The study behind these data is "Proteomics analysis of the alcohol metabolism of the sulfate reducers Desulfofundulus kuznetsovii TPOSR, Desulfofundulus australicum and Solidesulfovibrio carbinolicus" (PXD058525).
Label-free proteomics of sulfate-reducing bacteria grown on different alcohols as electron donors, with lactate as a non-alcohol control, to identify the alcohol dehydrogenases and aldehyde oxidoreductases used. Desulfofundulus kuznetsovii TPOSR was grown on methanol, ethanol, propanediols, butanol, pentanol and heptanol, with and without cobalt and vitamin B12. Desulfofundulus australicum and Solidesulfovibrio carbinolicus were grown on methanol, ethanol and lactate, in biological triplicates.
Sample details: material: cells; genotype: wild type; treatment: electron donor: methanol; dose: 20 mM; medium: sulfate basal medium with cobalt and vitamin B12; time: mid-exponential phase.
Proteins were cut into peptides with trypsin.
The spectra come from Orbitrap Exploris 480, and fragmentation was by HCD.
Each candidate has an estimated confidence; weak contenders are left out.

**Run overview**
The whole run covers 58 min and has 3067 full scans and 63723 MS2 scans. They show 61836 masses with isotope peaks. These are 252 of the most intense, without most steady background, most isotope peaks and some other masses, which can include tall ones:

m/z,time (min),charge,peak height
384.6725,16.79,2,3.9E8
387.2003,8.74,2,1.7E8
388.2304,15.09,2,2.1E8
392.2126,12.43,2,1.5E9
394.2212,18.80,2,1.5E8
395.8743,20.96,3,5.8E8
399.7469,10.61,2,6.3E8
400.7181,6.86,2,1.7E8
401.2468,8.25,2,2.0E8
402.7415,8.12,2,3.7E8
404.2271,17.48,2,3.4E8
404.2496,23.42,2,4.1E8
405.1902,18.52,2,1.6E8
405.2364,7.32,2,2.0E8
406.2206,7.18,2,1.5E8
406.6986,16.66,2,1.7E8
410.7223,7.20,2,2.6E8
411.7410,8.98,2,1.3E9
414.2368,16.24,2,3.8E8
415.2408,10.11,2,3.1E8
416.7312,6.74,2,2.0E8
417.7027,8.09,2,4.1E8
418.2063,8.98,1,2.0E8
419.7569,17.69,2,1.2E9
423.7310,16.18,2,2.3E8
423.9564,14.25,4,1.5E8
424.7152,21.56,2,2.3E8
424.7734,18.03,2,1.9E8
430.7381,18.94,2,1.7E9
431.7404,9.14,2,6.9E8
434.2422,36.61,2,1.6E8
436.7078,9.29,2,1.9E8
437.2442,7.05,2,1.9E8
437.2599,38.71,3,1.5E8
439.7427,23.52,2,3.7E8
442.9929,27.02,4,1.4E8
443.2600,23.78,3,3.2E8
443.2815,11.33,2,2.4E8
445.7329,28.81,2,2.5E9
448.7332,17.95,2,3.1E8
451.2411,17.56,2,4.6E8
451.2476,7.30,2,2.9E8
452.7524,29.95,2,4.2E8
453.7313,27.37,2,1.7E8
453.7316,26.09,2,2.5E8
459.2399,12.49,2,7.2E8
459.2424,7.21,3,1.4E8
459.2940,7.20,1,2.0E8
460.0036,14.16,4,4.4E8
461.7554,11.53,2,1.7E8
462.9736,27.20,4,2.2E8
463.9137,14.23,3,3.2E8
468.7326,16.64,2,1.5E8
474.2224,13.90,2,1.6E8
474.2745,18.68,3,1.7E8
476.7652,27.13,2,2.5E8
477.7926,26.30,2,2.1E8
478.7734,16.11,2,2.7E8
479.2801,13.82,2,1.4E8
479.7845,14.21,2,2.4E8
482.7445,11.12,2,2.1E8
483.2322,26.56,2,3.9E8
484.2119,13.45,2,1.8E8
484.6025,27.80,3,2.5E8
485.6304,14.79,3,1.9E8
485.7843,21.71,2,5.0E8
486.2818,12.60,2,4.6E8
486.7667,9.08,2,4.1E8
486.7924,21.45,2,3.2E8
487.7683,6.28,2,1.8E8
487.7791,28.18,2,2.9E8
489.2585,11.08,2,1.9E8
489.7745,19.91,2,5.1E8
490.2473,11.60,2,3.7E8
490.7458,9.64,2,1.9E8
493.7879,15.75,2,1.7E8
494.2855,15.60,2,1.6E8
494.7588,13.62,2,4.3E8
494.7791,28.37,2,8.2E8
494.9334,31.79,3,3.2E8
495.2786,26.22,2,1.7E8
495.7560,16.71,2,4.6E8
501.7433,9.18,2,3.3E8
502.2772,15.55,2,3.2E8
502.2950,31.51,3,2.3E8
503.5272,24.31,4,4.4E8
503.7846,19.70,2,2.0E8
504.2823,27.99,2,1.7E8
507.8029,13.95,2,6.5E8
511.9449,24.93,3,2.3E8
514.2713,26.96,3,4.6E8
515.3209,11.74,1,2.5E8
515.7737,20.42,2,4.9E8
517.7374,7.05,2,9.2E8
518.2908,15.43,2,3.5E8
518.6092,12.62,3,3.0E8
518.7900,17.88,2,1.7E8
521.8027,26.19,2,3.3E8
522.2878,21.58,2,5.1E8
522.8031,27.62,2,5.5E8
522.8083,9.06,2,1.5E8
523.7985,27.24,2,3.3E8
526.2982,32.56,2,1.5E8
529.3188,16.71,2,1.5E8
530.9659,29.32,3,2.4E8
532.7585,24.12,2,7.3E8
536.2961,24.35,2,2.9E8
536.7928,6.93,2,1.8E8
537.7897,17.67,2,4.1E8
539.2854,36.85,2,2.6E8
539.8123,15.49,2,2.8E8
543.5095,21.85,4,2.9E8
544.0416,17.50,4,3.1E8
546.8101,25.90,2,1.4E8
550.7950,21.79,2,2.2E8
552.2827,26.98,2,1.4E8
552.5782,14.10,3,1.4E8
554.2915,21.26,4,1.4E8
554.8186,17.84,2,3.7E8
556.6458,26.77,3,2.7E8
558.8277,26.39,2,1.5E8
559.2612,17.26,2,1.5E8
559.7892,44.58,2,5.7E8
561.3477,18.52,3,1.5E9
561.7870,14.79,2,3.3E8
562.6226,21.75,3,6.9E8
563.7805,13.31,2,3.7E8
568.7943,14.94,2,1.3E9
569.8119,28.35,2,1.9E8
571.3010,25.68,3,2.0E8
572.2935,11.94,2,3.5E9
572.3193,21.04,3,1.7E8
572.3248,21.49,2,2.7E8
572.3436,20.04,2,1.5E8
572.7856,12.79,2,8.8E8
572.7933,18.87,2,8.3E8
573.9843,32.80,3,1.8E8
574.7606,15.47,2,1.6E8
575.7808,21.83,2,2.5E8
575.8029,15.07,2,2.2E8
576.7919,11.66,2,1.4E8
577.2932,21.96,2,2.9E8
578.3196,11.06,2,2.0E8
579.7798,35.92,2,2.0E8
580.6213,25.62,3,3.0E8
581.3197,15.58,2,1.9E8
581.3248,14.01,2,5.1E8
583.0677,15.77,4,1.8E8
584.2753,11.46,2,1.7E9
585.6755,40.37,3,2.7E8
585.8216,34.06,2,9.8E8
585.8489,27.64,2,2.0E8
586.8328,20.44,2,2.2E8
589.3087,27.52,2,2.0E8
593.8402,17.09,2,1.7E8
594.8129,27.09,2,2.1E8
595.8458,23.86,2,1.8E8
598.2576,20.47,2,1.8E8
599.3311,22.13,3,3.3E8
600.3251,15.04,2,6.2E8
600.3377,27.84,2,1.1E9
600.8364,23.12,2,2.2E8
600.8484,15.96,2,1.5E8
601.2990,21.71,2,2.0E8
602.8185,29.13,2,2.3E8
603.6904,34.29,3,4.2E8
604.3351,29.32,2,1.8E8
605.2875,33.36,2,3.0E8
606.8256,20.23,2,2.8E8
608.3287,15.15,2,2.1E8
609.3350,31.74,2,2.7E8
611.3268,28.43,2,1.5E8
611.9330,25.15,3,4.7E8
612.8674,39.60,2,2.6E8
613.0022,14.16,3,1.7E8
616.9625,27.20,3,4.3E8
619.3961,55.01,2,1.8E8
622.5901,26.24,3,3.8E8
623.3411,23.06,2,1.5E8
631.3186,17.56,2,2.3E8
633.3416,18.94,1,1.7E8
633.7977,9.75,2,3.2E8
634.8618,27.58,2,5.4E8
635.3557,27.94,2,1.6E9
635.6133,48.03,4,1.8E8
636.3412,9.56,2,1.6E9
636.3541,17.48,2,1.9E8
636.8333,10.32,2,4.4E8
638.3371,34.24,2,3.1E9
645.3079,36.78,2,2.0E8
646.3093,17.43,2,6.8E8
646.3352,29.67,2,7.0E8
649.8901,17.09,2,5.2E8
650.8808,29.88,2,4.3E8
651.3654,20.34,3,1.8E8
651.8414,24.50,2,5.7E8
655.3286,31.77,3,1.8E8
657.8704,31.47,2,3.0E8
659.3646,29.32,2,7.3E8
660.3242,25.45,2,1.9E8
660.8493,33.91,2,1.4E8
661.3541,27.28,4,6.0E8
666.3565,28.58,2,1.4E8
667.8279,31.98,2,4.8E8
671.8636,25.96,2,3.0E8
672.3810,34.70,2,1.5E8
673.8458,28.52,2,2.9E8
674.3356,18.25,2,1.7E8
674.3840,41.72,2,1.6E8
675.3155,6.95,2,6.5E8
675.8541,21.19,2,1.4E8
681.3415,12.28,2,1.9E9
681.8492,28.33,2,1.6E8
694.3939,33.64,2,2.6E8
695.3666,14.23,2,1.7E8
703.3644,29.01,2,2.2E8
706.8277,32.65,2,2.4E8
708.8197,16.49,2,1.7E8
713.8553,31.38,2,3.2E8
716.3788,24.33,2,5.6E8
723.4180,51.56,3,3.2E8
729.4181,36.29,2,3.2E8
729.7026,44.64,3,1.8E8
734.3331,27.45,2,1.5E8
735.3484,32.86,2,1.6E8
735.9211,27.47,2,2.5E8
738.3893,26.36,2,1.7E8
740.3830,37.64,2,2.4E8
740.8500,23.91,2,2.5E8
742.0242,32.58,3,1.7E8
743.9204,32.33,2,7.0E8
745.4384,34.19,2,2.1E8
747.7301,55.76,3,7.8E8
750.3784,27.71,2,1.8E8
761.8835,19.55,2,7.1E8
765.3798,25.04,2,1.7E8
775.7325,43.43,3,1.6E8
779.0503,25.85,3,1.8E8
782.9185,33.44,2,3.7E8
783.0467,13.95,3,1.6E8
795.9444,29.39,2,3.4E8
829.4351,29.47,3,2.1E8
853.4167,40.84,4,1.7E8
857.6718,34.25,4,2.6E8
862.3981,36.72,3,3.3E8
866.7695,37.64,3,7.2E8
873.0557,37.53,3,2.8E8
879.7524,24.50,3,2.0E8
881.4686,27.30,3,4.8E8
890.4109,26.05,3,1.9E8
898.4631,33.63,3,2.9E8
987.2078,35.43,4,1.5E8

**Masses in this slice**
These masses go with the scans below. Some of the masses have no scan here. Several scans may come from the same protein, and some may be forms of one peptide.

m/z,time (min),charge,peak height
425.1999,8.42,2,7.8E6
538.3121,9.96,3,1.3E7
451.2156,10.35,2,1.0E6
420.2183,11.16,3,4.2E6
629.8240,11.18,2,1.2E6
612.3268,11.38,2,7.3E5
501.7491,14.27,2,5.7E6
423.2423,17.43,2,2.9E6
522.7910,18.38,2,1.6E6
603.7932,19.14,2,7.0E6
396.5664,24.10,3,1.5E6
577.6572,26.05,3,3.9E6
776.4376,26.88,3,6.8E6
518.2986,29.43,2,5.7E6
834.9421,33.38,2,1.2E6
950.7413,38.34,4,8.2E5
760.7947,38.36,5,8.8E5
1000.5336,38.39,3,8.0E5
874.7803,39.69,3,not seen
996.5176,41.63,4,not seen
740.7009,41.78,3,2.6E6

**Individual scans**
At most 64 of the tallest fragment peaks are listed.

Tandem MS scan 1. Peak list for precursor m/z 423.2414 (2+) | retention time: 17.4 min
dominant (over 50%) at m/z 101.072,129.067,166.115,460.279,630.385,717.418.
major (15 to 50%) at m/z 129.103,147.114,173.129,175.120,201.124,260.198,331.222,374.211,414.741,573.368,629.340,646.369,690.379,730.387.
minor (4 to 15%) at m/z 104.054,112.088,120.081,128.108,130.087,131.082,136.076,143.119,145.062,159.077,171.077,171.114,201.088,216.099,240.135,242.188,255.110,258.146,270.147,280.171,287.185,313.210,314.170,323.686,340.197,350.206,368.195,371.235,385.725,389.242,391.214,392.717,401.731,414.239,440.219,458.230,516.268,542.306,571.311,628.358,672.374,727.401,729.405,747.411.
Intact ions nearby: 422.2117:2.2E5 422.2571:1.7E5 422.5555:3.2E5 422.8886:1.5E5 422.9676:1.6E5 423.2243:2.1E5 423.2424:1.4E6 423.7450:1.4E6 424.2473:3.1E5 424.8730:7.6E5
Peak assignments:
m/z 101.07: a2
m/z 129.07: b2
m/z 129.10: y1-H2O
m/z 130.09: y1-NH3
m/z 131.08: internal AS-CO
m/z 143.12: internal GL-CO
m/z 145.06: internal SG
m/z 147.11: y1
m/z 159.08: internal AS
m/z 171.11: internal GL
m/z 201.09: internal AE
m/z 216.10: b3
m/z 240.14: internal SGL-H2O
m/z 242.19: y2-H2O
m/z 255.11: b4-H2O
m/z 258.15: internal SGL
m/z 260.20: y2
m/z 287.19: y5²⁺
m/z 314.17: internal LAE
m/z 350.21: y7-H2O²⁺
m/z 368.20: b5-H2O
m/z 371.24: y3-H2O
m/z 385.73: y8-H2O²⁺
m/z 389.24: y3
m/z 414.24: precursor-H2O²⁺
m/z 460.28: y4
m/z 573.37: y5
m/z 630.39: y6
m/z 717.42: y7
ID: GASGLAELK
Conf.: almost certain
Next best: n/a
Source protein: Glycoside hydrolase (C3Y92_03760, A0A4P6HIN9, Solidesulfovibrio carbinolicus)

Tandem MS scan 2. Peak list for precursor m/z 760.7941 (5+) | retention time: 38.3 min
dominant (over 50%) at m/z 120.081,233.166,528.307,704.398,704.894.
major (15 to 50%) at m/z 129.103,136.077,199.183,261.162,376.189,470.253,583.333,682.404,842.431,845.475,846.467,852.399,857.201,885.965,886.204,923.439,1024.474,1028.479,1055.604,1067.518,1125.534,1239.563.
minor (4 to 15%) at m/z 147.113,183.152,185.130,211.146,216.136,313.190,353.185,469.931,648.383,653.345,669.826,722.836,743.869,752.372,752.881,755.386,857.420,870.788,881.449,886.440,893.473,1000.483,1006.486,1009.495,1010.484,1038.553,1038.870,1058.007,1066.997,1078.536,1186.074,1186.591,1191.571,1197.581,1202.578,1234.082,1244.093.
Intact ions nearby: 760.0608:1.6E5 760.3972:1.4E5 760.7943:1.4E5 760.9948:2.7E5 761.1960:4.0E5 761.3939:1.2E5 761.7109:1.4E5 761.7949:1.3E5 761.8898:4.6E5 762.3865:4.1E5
Peak assignments:
m/z 120.08: immonium F
m/z 136.08: immonium Y
m/z 183.15: internal LP-CO
m/z 211.15: internal LP
m/z 216.14: internal SK
m/z 233.17: a2
m/z 261.16: b2
m/z 313.19: internal PSK
m/z 353.19: internal PPGT
m/z 376.19: b3
m/z 469.93: y13³⁺
m/z 470.25: y4
m/z 528.31: y9²⁺
m/z 583.33: y5
m/z 682.40: y6
m/z 704.40: y13²⁺
m/z 704.89: y13²⁺ 13C
m/z 842.43: b8
m/z 845.48: y7
m/z 846.47: y16-NH3²⁺
m/z 1010.48: b10-H2O
m/z 1055.60: y9
m/z 1191.57: b11
ID: FLDPSKPGEGYPFDYLQHTSLPPGTPLYVIHASR
Conf.: highly likely
Next best: n/a
Source protein: Glycoside hydrolase (C3Y92_03760, A0A4P6HIN9, Solidesulfovibrio carbinolicus)

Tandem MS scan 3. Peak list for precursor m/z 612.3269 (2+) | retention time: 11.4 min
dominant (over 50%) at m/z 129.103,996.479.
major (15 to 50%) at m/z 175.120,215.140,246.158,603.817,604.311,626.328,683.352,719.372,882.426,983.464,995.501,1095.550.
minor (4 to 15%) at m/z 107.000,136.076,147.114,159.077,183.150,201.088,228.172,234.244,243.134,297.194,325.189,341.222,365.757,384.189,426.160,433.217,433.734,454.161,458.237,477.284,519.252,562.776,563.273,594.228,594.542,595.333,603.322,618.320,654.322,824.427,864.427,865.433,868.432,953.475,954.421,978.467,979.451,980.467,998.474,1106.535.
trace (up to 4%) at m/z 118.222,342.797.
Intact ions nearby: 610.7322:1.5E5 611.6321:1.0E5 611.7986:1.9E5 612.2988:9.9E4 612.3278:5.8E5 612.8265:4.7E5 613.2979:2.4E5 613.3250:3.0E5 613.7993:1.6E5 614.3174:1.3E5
Peak assignments:
m/z 136.08: immonium Y
m/z 175.12: y1
m/z 228.17: b2
m/z 325.19: b3-NH3
m/z 519.25: y4
m/z 603.32: precursor-H2O²⁺
m/z 603.82: precursor-NH3²⁺
m/z 618.32: y5
m/z 719.37: y6
m/z 864.43: y7-H2O
m/z 978.47: y8-H2O
m/z 979.45: y8-NH3
m/z 996.48: y8
m/z 1095.55: y9
ID: KVNYTVENTR
Conf.: almost certain
Next best: n/a
Source protein: DNA-directed RNA polymerase subunit alpha (rpoA, A0A1M6GAI9, Desulfofundulus thermosubterraneus)
Likely co-fragmented peptide: LEDGQGPAPDAR/2 at m/z 613.30, with b2 243.13, y2 246.16, y4 458.24, y6 626.33, y7 683.35, y9 868.43, y10 983.46

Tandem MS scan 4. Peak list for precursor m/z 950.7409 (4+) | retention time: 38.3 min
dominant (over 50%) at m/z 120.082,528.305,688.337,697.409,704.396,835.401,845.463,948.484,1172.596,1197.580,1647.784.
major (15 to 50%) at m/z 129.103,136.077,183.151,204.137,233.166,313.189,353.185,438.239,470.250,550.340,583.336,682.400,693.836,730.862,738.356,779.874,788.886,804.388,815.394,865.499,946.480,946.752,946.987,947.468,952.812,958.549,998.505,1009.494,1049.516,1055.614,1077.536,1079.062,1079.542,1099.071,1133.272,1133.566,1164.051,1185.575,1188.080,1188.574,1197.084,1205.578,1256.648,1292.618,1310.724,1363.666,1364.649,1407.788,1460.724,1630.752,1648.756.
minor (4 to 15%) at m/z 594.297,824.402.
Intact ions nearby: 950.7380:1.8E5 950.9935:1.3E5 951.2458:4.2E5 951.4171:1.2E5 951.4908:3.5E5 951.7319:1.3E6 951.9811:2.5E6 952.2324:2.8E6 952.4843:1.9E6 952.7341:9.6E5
The same neutral mass as scan 2, in a different charge state and at about the same time. Recurring here: scan 2's y4, y5, y6, y7, y9, y9²⁺ and y13²⁺.
Peak assignments:
m/z 120.08: immonium F
m/z 136.08: immonium Y
m/z 233.17: a2
m/z 313.19: internal PSK
m/z 353.19: internal PPGT
m/z 470.25: y4
m/z 528.31: y9²⁺
m/z 583.34: y5
m/z 682.40: y6
m/z 704.40: y13²⁺
m/z 845.46: y7
m/z 946.48: precursor-NH3⁴⁺
m/z 958.55: y8
m/z 1055.61: y9
m/z 1188.08: b21-H2O²⁺
m/z 1188.57: b21-NH3²⁺
m/z 1197.08: b21²⁺
m/z 1197.58: b21²⁺ 13C
m/z 1256.65: y22²⁺
m/z 1310.72: y12
m/z 1364.65: b25-NH3²⁺
m/z 1407.79: y13
ID: FLDPSKPGEGYPFDYLQHTSLPPGTPLYVIHASR
Conf.: highly likely
Next best: n/a
Source protein: Glycoside hydrolase (C3Y92_03760, A0A4P6HIN9, Solidesulfovibrio carbinolicus)
Likely co-fragmented peptide: QYDPARAPVFGSDATAPPKGAVFPASQELFSYAYGK/4 at m/z 951.73, with y2 204.14, y4 438.24, y6 688.34, y7 835.40, y8 948.48, b9 998.51, y9 1077.54, y11 1292.62, y12 1363.67, b16 1647.78

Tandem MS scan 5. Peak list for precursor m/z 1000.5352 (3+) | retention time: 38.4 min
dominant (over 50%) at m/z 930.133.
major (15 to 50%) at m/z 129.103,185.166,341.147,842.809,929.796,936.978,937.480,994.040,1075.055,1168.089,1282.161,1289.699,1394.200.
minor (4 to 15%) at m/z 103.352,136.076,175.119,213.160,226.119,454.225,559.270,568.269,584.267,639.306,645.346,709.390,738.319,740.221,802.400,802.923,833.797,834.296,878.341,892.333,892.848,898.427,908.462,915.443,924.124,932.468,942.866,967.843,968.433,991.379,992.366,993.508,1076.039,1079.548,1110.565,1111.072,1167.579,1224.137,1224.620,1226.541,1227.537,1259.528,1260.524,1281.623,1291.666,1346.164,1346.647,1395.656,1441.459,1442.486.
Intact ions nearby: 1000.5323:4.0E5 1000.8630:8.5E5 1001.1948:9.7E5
Peak assignments:
m/z 136.08: immonium Y
m/z 175.12: y1
m/z 185.17: a2
m/z 213.16: b2
m/z 341.15: internal PQD
m/z 454.23: internal LPQD
m/z 568.27: internal PQDLN
m/z 639.31: internal PQDLNA
m/z 645.35: y11²⁺
m/z 709.39: y12²⁺
m/z 908.46: y16²⁺
m/z 915.44: y8-NH3
m/z 929.80: y25³⁺
m/z 930.13: y25³⁺ 13C
m/z 932.47: y8
m/z 936.98: y17²⁺
m/z 937.48: y17²⁺ 13C
m/z 993.51: y18²⁺
m/z 1075.06: y19²⁺
m/z 1079.55: y9
m/z 1110.57: y20²⁺
m/z 1111.07: y20²⁺ 13C
m/z 1167.58: y21²⁺
m/z 1168.09: y21²⁺ 13C
m/z 1224.14: y22²⁺
m/z 1281.62: y23²⁺
m/z 1289.70: y11
m/z 1394.20: y25²⁺
ID: VLPQDLNAYLGPDADKPLFSQEQTALR
Conf.: highly likely
Next best: n/a
Source protein: Glycoside hydrolase (C3Y92_03760, A0A4P6HIN9, Solidesulfovibrio carbinolicus)

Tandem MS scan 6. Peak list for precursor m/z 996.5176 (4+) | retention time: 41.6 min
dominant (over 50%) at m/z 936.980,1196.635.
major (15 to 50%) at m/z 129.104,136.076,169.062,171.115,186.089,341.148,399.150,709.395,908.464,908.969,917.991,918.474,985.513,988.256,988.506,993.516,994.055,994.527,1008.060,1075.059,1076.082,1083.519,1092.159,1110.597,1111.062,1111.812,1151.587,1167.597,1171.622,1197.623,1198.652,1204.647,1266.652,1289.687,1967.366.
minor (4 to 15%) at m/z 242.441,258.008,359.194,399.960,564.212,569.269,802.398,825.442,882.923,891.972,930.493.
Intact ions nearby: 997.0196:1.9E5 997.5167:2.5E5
Against scan 5, this peptide measures about 983.46 Da heavier. The peaks in common include that scan's y11, y12²⁺, y16²⁺, y17²⁺, y18²⁺, y19²⁺ and y21²⁺. Moved by the same mass: that scan's b2 to 1196.64 (b11 here).
Peak assignments:
m/z 136.08: immonium Y
m/z 169.06: b2-NH3
m/z 171.12: internal LG
m/z 186.09: b2
m/z 341.15: internal PQD
m/z 359.19: y6²⁺
m/z 399.15: internal PDAD
m/z 709.40: y12²⁺
m/z 825.44: b15²⁺
m/z 908.46: y16²⁺
m/z 908.97: b17-H2O²⁺
m/z 917.99: b17²⁺
m/z 936.98: y17²⁺
m/z 993.52: y18²⁺
m/z 1075.06: y19²⁺
m/z 1167.60: y21²⁺
m/z 1171.62: y31³⁺
m/z 1196.64: b11
m/z 1204.65: y32³⁺
m/z 1266.65: y34³⁺
m/z 1289.69: y11
ID: GQGEVEDLRVLPQDLNAYLGPDADKPLFSQEQTALR
Conf.: highly likely
Next best: n/a
Source protein: Glycoside hydrolase (C3Y92_03760, A0A4P6HIN9, Solidesulfovibrio carbinolicus)

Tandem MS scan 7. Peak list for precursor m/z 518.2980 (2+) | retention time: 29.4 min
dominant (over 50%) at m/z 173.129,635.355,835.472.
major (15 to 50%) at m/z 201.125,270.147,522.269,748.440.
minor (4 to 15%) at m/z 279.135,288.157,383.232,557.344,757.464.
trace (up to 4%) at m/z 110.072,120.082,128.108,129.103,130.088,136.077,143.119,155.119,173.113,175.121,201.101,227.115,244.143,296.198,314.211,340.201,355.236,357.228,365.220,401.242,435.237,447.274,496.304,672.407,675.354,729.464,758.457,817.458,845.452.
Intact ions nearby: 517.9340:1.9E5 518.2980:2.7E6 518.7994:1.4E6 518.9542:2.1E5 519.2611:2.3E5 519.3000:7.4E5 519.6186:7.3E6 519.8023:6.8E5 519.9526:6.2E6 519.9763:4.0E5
Peak assignments:
m/z 136.08: immonium Y
m/z 173.13: a2
m/z 201.13: b2
m/z 244.14: internal SR
m/z 270.15: b3-H2O
m/z 279.14: y2
m/z 288.16: b3
m/z 296.20: internal LSI-H2O
m/z 314.21: internal LSI
m/z 357.23: internal LSR
m/z 383.23: b4-H2O
m/z 401.24: b4
m/z 435.24: y3
m/z 522.27: y4
m/z 635.36: y5
m/z 729.46: a7
m/z 748.44: y6
m/z 757.46: b7
m/z 817.46: y7-H2O
m/z 835.47: y7
ID: SLSILSRPY
Conf.: almost certain
Next best: n/a
Source protein: Glycoside hydrolase (C3Y92_03760, A0A4P6HIN9, Solidesulfovibrio carbinolicus)

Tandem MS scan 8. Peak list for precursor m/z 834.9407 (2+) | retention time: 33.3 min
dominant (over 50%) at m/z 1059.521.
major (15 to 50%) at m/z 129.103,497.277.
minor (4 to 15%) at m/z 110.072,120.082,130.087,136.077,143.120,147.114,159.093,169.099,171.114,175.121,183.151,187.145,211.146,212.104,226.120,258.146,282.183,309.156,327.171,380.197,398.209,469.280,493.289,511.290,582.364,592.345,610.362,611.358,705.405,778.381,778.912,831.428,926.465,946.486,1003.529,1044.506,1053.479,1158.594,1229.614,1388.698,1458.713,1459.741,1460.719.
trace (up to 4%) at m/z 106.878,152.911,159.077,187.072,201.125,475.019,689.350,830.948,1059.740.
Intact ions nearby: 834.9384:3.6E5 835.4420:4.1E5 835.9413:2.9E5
Peak assignments:
m/z 143.12: internal AV-CO
m/z 159.08: internal GT
m/z 169.10: internal PA
m/z 171.11: internal AV
m/z 175.12: y1
m/z 183.15: a2
m/z 211.15: b2
m/z 226.12: internal PAG
m/z 282.18: b3
m/z 327.17: internal PAGT
m/z 398.21: internal PAGTA
m/z 493.29: b6-H2O
m/z 497.28: internal PAGTAV
m/z 511.29: b6
m/z 582.36: a7
m/z 592.35: b7-H2O
m/z 610.36: b7
m/z 778.38: y15²⁺
m/z 831.43: y7
m/z 1059.52: y9
m/z 1158.59: y10
m/z 1229.61: y11
m/z 1458.71: y14
ID: LPAGTAVPMPMVMTPR
Conf.: almost certain
Next best: n/a
Source protein: Glycoside hydrolase (C3Y92_03760, A0A4P6HIN9, Solidesulfovibrio carbinolicus)

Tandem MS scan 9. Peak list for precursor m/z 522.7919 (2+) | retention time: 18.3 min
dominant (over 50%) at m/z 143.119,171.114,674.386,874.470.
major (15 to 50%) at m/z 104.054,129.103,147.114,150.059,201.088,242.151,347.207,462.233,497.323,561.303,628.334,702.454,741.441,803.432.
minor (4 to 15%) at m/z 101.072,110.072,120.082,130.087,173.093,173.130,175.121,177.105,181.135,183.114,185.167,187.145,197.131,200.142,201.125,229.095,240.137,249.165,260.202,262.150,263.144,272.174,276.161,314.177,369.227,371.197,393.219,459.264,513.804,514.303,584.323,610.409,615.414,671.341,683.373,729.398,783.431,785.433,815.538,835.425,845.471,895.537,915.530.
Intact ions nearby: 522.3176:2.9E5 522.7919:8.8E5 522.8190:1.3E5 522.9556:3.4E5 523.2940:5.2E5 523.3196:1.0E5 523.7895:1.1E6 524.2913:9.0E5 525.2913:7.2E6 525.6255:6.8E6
Peak assignments:
m/z 143.12: a2
m/z 171.11: b2
m/z 173.09: internal TA
m/z 175.12: y1
m/z 201.09: internal AE
m/z 242.15: b3
m/z 347.21: y3
m/z 371.20: b4
m/z 393.22: y7-H2O²⁺
m/z 462.23: y4
m/z 561.30: y5
m/z 674.39: y6
m/z 785.43: y7-H2O
m/z 803.43: y7
m/z 874.47: y8
ID: AVAEIVDTAR
Conf.: almost certain
Next best: n/a
Source protein: Small ribosomal subunit protein uS10 (rpsJ, A0A4P6HP34, Solidesulfovibrio carbinolicus)

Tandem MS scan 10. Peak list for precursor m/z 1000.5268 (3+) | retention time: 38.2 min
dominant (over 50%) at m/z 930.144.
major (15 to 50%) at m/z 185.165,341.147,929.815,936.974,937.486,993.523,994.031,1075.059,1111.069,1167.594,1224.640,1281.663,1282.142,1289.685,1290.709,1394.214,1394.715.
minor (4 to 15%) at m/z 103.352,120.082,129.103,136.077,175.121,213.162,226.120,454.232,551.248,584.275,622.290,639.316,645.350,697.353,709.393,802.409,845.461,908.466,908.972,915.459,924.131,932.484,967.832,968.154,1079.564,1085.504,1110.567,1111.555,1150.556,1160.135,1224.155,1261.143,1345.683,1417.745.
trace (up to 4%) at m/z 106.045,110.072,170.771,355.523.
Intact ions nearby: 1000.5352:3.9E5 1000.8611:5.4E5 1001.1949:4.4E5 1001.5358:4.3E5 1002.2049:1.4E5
The same precursor as scan 5 and at about the same time. Shared peaks include scan 5's y16²⁺, y17²⁺, y18²⁺, y19²⁺, y20²⁺, y21²⁺, y22²⁺ and y25²⁺.
Peak assignments:
m/z 120.08: immonium F
m/z 136.08: immonium Y
m/z 175.12: y1
m/z 185.17: a2
m/z 213.16: b2
m/z 341.15: internal PQD
m/z 454.23: internal LPQD
m/z 639.32: internal PQDLNA
m/z 645.35: y11²⁺
m/z 709.39: y12²⁺
m/z 845.46: y7
m/z 908.47: y16²⁺
m/z 908.97: y16²⁺ 13C
m/z 915.46: y8-NH3
m/z 932.48: y8
m/z 936.97: y17²⁺
m/z 993.52: y18²⁺
m/z 994.03: y18²⁺ 13C
m/z 1075.06: y19²⁺
m/z 1079.56: y9
m/z 1110.57: y20²⁺
m/z 1111.07: y20²⁺ 13C
m/z 1167.59: y21²⁺
m/z 1224.16: y22²⁺
m/z 1281.66: b12
m/z 1289.69: y11
m/z 1345.68: y24²⁺
m/z 1394.21: y25²⁺
m/z 1394.72: y25²⁺ 13C
ID: VLPQDLNAYLGPDADKPLFSQEQTALR
Conf.: almost certain
Next best: n/a
Source protein: Glycoside hydrolase (C3Y92_03760, A0A4P6HIN9, Solidesulfovibrio carbinolicus)

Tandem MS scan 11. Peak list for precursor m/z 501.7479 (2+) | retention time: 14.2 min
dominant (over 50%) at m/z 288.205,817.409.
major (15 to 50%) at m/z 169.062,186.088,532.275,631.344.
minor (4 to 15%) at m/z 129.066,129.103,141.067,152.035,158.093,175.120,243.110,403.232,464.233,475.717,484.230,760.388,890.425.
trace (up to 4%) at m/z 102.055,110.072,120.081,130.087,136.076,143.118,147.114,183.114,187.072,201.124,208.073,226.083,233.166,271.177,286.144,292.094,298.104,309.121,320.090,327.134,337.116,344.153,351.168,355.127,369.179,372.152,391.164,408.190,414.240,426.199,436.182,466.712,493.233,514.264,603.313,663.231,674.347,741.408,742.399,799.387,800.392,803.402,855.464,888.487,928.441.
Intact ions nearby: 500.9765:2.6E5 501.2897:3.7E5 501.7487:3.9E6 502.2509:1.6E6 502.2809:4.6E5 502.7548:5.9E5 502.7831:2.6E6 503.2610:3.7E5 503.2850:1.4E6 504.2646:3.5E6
Peak assignments:
m/z 102.06: immonium E
m/z 158.09: a2
m/z 169.06: b2-NH3
m/z 175.12: y1
m/z 186.09: b2
m/z 187.07: internal GE
m/z 226.08: b3-NH3
m/z 243.11: b3
m/z 271.18: y2-NH3
m/z 286.14: internal GEV
m/z 288.21: y2
m/z 355.13: b4-NH3
m/z 372.15: b4
m/z 403.23: y3
m/z 464.23: y8-H2O²⁺
m/z 493.23: precursor-NH3²⁺
m/z 514.26: y4-H2O
m/z 532.28: y4
m/z 631.34: y5
m/z 760.39: y6
m/z 817.41: y7
m/z 928.44: y8-NH3
ID: GQGEVEDLR
Conf.: almost certain
Next best: n/a
Source protein: Glycoside hydrolase (C3Y92_03760, A0A4P6HIN9, Solidesulfovibrio carbinolicus)

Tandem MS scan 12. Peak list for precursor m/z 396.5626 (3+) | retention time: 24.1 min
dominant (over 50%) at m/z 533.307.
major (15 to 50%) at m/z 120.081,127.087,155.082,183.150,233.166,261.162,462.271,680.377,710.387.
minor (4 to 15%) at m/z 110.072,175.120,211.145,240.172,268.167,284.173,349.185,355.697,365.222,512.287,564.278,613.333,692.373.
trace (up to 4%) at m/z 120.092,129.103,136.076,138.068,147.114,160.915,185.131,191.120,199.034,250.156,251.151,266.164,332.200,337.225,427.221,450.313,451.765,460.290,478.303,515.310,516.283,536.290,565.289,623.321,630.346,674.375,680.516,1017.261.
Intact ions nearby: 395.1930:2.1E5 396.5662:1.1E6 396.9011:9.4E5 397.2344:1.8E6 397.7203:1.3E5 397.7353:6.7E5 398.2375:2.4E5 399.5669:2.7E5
Peak assignments:
m/z 110.07: immonium H
m/z 127.09: a2
m/z 129.10: y1-H2O
m/z 147.11: y1
m/z 155.08: b2
m/z 240.17: a3
m/z 250.16: b3-H2O
m/z 266.16: y2-H2O
m/z 268.17: b3
m/z 284.17: y2
m/z 337.23: a4
m/z 355.70: y6²⁺
m/z 365.22: b4
m/z 427.22: internal LPTD
m/z 451.77: y8-H2O²⁺
m/z 460.29: b5-H2O
m/z 478.30: b5
m/z 512.29: y4
m/z 564.28: internal PTDIH
m/z 613.33: y5
m/z 692.37: y6-H2O
m/z 710.39: y6
ID: GPIPLPTDIHK
Conf.: highly likely
Next best: n/a
Source protein: Small ribosomal subunit protein uS10 (rpsJ, A0A4P6HP34, Solidesulfovibrio carbinolicus)

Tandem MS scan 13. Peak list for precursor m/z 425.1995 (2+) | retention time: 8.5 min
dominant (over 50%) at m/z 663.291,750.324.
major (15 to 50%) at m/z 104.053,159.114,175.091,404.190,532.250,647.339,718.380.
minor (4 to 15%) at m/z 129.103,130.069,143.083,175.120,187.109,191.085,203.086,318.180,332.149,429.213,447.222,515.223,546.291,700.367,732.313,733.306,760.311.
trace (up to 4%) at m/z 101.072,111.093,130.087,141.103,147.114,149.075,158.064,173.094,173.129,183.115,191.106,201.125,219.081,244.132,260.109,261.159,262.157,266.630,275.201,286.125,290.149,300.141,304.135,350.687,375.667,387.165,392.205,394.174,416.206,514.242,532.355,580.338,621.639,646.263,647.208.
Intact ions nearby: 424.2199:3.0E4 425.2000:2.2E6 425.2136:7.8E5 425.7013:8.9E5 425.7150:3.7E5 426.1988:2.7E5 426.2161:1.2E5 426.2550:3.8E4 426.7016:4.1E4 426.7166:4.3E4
Peak assignments:
m/z 101.07: immonium Q
m/z 104.05: immonium M
m/z 159.11: a2
m/z 175.12: y1
m/z 187.11: b2
m/z 191.09: internal SM-CO
m/z 219.08: internal SM
m/z 260.11: internal MQ
m/z 266.63: y4²⁺
m/z 290.15: y2
m/z 300.14: b3-H2O
m/z 332.15: y5²⁺
m/z 375.67: y6²⁺
m/z 387.17: y3-NH3
m/z 404.19: y3
m/z 514.24: y4-H2O
m/z 515.22: y4-NH3
m/z 532.25: y4
m/z 646.26: y5-NH3
m/z 663.29: y5
m/z 732.31: y6-H2O
m/z 750.32: y6
ID: VSMQNDR
Conf.: almost certain
Next best: n/a
Source protein: Small ribosomal subunit protein uS10 (rpsJ, A0A4P6HP34, Solidesulfovibrio carbinolicus)

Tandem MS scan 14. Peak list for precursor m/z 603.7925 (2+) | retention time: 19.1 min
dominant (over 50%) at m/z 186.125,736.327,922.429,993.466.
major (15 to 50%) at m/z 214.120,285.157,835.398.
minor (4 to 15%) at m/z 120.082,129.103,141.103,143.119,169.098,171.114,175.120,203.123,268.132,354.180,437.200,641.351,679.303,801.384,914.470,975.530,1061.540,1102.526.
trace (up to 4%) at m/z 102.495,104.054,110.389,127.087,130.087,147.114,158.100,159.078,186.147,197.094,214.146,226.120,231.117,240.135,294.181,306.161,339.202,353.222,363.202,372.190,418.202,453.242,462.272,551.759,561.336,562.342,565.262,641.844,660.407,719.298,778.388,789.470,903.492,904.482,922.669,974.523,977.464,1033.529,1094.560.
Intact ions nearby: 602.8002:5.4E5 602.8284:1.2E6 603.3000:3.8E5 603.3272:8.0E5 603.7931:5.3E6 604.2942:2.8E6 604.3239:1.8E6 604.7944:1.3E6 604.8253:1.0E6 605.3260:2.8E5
Peak assignments:
m/z 104.05: immonium M
m/z 143.12: internal VA-CO
m/z 159.08: internal AS
m/z 171.11: internal VA
m/z 175.12: y1
m/z 186.13: a2
m/z 197.09: b2-NH3
m/z 214.12: b2
m/z 268.13: b3-NH3
m/z 285.16: b3
m/z 306.16: y2
m/z 354.18: b4-H2O
m/z 372.19: b4
m/z 418.20: y7²⁺
m/z 437.20: y3
m/z 565.26: y4
m/z 679.30: y5
m/z 719.30: y6-NH3
m/z 736.33: y6
m/z 835.40: y7
m/z 922.43: y8
m/z 993.47: y9
ID: NVASVGNQMMR
Conf.: almost certain
Next best: n/a
Source protein: Glycoside hydrolase (C3Y92_03760, A0A4P6HIN9, Solidesulfovibrio carbinolicus)

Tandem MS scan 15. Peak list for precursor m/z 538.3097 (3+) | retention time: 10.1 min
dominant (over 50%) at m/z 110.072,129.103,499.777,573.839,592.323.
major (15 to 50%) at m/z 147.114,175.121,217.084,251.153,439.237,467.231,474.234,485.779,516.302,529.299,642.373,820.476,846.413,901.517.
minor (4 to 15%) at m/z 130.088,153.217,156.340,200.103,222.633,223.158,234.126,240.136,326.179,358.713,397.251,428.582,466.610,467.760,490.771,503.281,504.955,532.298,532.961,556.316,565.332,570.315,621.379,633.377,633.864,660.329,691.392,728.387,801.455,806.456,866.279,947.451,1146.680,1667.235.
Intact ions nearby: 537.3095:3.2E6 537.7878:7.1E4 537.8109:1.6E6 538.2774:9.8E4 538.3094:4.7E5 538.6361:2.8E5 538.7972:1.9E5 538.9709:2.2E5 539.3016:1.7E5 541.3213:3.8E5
Peak assignments: -
ID: unknown

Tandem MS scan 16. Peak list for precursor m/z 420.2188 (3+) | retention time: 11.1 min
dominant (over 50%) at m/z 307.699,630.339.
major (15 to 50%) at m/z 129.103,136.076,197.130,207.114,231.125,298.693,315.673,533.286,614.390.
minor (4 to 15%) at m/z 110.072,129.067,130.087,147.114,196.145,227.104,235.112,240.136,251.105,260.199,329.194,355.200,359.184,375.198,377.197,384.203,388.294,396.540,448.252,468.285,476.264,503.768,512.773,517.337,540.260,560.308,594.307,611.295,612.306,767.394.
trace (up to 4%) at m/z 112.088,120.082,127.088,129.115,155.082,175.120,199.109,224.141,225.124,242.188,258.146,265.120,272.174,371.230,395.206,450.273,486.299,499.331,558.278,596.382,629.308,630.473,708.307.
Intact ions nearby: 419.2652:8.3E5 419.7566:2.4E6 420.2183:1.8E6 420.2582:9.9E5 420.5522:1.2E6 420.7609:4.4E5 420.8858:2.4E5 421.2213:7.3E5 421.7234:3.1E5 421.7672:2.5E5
Peak assignments:
m/z 110.07: immonium H
m/z 112.09: immonium R-NH3
m/z 120.08: immonium F
m/z 129.12: immonium R
m/z 136.08: immonium Y
m/z 175.12: y1
m/z 207.11: a2
m/z 235.11: b2
m/z 272.17: y2
m/z 315.67: y6²⁺
m/z 329.19: y3
m/z 377.20: internal EKH-H2O
m/z 384.20: y7²⁺
m/z 395.21: internal EKH
m/z 396.54: y10³⁺
m/z 448.25: y8²⁺
m/z 476.26: y4
m/z 503.77: y9-H2O²⁺
m/z 512.77: y9²⁺
m/z 533.29: y5
m/z 594.31: y10²⁺
m/z 611.30: b5-H2O
m/z 629.31: b5
m/z 630.34: y6
m/z 767.39: y7
ID: AYEKHPGFGPR
Conf.: almost certain
Next best: n/a
Source protein: Glycoside hydrolase (C3Y92_03760, A0A4P6HIN9, Solidesulfovibrio carbinolicus)

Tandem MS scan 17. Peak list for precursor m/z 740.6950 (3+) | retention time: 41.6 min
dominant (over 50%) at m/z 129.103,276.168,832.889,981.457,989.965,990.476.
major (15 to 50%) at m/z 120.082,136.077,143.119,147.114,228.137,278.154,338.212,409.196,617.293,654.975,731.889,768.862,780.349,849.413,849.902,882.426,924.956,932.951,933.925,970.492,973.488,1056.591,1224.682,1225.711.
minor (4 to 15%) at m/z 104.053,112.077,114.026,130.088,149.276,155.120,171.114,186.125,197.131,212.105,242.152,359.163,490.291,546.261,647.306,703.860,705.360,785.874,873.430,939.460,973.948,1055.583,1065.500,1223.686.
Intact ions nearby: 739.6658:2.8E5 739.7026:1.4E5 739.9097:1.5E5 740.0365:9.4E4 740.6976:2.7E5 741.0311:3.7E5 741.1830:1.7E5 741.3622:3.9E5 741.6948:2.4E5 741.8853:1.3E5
Peak assignments:
m/z 104.05: immonium M
m/z 129.10: y1-H2O
m/z 130.09: y1-NH3
m/z 147.11: y1
m/z 242.15: b3
m/z 278.15: y2
m/z 409.20: y3
m/z 647.31: y10²⁺
m/z 832.89: y13²⁺
m/z 882.43: y14²⁺
m/z 932.95: y15²⁺
m/z 981.46: y16-NH3²⁺
m/z 989.97: y16²⁺
ID: AGINTVEELIQRNEEDMMK
Conf.: highly likely
Next best: n/a
Source protein: DNA-directed RNA polymerase subunit alpha (rpoA, A0A1M6GAI9, Desulfofundulus thermosubterraneus)

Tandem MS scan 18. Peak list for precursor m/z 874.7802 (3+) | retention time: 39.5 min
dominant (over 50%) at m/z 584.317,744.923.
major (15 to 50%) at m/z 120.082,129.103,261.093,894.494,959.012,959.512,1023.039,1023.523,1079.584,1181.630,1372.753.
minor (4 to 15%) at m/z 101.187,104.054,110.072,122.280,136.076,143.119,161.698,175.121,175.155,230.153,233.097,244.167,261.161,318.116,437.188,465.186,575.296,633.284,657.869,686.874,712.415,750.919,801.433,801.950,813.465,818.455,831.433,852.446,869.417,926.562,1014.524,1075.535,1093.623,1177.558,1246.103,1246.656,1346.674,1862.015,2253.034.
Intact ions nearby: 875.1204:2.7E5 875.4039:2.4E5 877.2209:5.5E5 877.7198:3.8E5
Peak assignments:
m/z 104.05: immonium M
m/z 120.08: immonium F
m/z 136.08: immonium Y
m/z 175.12: y1
m/z 230.15: internal TK
m/z 233.10: a2
m/z 261.09: b2
m/z 261.16: internal FL
m/z 318.12: b3
m/z 437.19: a4
m/z 465.19: b4
m/z 584.32: y5
m/z 686.87: y11²⁺
m/z 712.42: y6
m/z 750.92: y12²⁺
m/z 801.43: y13²⁺
m/z 813.47: y7
m/z 894.49: y14²⁺
m/z 926.56: y8
m/z 959.01: y15²⁺
m/z 959.51: y15²⁺ 13C
m/z 1014.52: y16-NH3²⁺
m/z 1023.04: y16²⁺
m/z 1079.58: y17²⁺
m/z 1181.63: y19²⁺
m/z 1372.75: y11
ID: MEGFLQEWTKPWYLTKPSPQR
Conf.: almost certain
Next best: n/a
Source protein: Glycoside hydrolase (C3Y92_03760, A0A4P6HIN9, Solidesulfovibrio carbinolicus)

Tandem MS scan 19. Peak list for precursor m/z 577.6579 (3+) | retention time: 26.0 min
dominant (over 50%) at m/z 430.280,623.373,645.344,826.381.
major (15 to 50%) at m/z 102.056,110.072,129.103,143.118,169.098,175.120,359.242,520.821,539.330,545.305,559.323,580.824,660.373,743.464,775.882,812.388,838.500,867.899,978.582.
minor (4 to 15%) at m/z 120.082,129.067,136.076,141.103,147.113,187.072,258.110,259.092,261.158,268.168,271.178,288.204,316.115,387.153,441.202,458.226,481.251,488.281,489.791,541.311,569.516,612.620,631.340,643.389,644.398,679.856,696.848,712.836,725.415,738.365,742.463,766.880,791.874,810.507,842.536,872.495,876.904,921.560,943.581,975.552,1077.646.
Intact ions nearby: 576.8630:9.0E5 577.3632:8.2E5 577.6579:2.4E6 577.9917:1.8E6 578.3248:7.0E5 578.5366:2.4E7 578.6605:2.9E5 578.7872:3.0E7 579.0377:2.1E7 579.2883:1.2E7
Peak assignments:
m/z 102.06: immonium E
m/z 110.07: immonium H
m/z 129.07: b2
m/z 129.10: y1-H2O
m/z 147.11: y1
m/z 258.11: b3
m/z 261.16: y2
m/z 387.15: b4
m/z 489.79: y9²⁺
m/z 539.33: y10²⁺
m/z 623.37: y12²⁺
m/z 921.56: y8
m/z 978.58: y9
m/z 1077.65: y10
ID: AGEEVPAVGPSHILLNK
Conf.: almost certain
Next best: n/a
Source protein: Glycoside hydrolase (C3Y92_03760, A0A4P6HIN9, Solidesulfovibrio carbinolicus)

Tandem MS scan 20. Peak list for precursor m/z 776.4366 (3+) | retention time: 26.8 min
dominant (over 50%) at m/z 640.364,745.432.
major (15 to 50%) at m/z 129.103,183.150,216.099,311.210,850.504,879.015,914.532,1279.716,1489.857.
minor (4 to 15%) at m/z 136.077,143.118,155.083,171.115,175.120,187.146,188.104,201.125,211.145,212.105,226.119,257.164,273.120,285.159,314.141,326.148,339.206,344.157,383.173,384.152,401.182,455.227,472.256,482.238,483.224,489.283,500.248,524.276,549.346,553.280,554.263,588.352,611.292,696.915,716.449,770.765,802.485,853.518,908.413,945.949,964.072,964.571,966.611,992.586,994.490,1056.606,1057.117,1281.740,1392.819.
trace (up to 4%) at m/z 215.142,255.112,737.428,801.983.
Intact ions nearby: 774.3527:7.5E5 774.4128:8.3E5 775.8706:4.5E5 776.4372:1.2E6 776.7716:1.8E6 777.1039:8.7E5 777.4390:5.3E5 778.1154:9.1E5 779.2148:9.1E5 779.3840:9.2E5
Peak assignments:
m/z 143.12: internal VA-CO
m/z 155.08: internal GP
m/z 171.12: internal VA
m/z 175.12: y1
m/z 183.15: internal PI-CO
m/z 188.10: a2
m/z 201.13: internal VT
m/z 211.15: internal PI
m/z 216.10: b2
m/z 226.12: internal AGP
m/z 255.11: b3-H2O
m/z 273.12: b3
m/z 285.16: internal GAGV
m/z 326.15: b4-H2O
m/z 339.21: internal AGPI
m/z 344.16: b4
m/z 383.17: b5-H2O
m/z 384.15: b5-NH3
m/z 401.18: b5
m/z 472.26: y4-NH3
m/z 482.24: b6-H2O
m/z 483.22: b6-NH3
m/z 489.28: y4
m/z 500.25: b6
m/z 524.28: internal PLPTD
m/z 553.28: b7-H2O
m/z 554.26: b7-NH3
m/z 588.35: y5
m/z 611.29: b8-NH3
m/z 640.36: y11²⁺
m/z 696.92: y12²⁺
m/z 716.45: y6
m/z 745.43: y13²⁺
m/z 770.77: precursor-NH3³⁺
m/z 801.98: y14²⁺
m/z 802.49: y14²⁺ 13C
m/z 850.50: y15²⁺
m/z 853.52: y7
m/z 879.02: y16²⁺
m/z 914.53: y17²⁺
m/z 964.07: y18²⁺
m/z 964.57: y18²⁺ 13C
m/z 992.59: y19²⁺
m/z 1056.61: y21²⁺
m/z 1057.12: y21²⁺ 13C
m/z 1279.72: y11
m/z 1392.82: y12
m/z 1489.86: y13
ID: NTGAGVAGPIPLPTDIHKVTVNR
Conf.: almost certain
Next best: n/a
Source protein: Small ribosomal subunit protein uS10 (rpsJ, A0A4P6HP34, Solidesulfovibrio carbinolicus)

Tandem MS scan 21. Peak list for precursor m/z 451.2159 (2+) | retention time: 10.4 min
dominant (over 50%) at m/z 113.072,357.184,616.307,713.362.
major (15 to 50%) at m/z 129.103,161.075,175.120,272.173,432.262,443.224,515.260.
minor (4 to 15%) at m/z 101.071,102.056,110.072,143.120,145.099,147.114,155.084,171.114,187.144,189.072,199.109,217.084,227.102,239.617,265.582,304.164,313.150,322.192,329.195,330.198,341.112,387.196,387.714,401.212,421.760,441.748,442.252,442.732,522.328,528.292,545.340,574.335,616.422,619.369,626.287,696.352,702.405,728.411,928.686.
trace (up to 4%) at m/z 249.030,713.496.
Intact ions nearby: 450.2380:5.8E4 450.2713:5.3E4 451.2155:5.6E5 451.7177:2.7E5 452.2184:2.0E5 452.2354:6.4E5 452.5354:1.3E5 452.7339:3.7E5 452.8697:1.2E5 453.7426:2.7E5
Peak assignments:
m/z 102.06: immonium E
m/z 161.08: a2
m/z 171.11: internal PT-CO
m/z 175.12: y1
m/z 189.07: b2
m/z 199.11: internal PT
m/z 227.10: internal EP
m/z 272.17: y2
m/z 313.15: internal PTN
m/z 357.18: y6²⁺
m/z 401.21: y3
m/z 515.26: y4
m/z 616.31: y5
m/z 713.36: y6
ID: GMPTNEPR
Conf.: almost certain
Next best: n/a
Source protein: Glycoside hydrolase (C3Y92_03760, A0A4P6HIN9, Solidesulfovibrio carbinolicus)

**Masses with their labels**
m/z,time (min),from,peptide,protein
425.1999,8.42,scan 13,VSMQNDR,rpsJ
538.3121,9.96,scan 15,not assigned,-
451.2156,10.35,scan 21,GMPTNEPR,Glycoside hydrolase (A0A4P6HIN9)
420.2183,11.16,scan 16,AYEKHPGFGPR,Glycoside hydrolase (A0A4P6HIN9)
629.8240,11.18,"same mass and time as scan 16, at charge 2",AYEKHPGFGPR,Glycoside hydrolase (A0A4P6HIN9)
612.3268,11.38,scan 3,KVNYTVENTR,rpoA
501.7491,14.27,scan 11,GQGEVEDLR,Glycoside hydrolase (A0A4P6HIN9)
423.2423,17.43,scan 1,GASGLAELK,Glycoside hydrolase (A0A4P6HIN9)
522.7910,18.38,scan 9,AVAEIVDTAR,rpsJ
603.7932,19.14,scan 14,NVASVGNQMMR,Glycoside hydrolase (A0A4P6HIN9)
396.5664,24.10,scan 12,GPIPLPTDIHK,rpsJ
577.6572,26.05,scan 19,AGEEVPAVGPSHILLNK,Glycoside hydrolase (A0A4P6HIN9)
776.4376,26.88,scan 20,NTGAGVAGPIPLPTDIHKVTVNR,rpsJ
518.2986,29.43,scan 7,SLSILSRPY,Glycoside hydrolase (A0A4P6HIN9)
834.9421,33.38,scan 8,LPAGTAVPMPMVMTPR,Glycoside hydrolase (A0A4P6HIN9)
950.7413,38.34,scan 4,FLDPSKPGEGYPFDYLQHTSLPPGTPLYVIHASR,Glycoside hydrolase (A0A4P6HIN9)
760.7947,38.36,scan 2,FLDPSKPGEGYPFDYLQHTSLPPGTPLYVIHASR,Glycoside hydrolase (A0A4P6HIN9)
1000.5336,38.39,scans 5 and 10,VLPQDLNAYLGPDADKPLFSQEQTALR,Glycoside hydrolase (A0A4P6HIN9)
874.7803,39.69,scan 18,MEGFLQEWTKPWYLTKPSPQR,Glycoside hydrolase (A0A4P6HIN9)
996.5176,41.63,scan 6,GQGEVEDLRVLPQDLNAYLGPDADKPLFSQEQTALR,Glycoside hydrolase (A0A4P6HIN9)
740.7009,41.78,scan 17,AGINTVEELIQRNEEDMMK,rpoA

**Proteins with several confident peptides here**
- Scans 1, 2, 4, 5, 6, 7, 8, 10, 11, 14, 16, 18, 19 and 21: 12 peptides of Glycoside hydrolase (C3Y92_03760, A0A4P6HIN9, Solidesulfovibrio carbinolicus). These scans cover residues 40-96, 105-115, 153-194, 273-281, 285-311, 429-445 and 448-456 of its 456 residues.
- Scans 3 and 17: 2 peptides of DNA-directed RNA polymerase subunit alpha (rpoA, A0A1M6GAI9, Desulfofundulus thermosubterraneus). These scans cover residues 175-184 and 269-287 of its 315 residues.
- Scans 9, 12, 13 and 20: 4 peptides of Small ribosomal subunit protein uS10 (rpsJ, A0A4P6HP34, Solidesulfovibrio carbinolicus). These scans cover residues 2-8 and 24-56 of its 105 residues.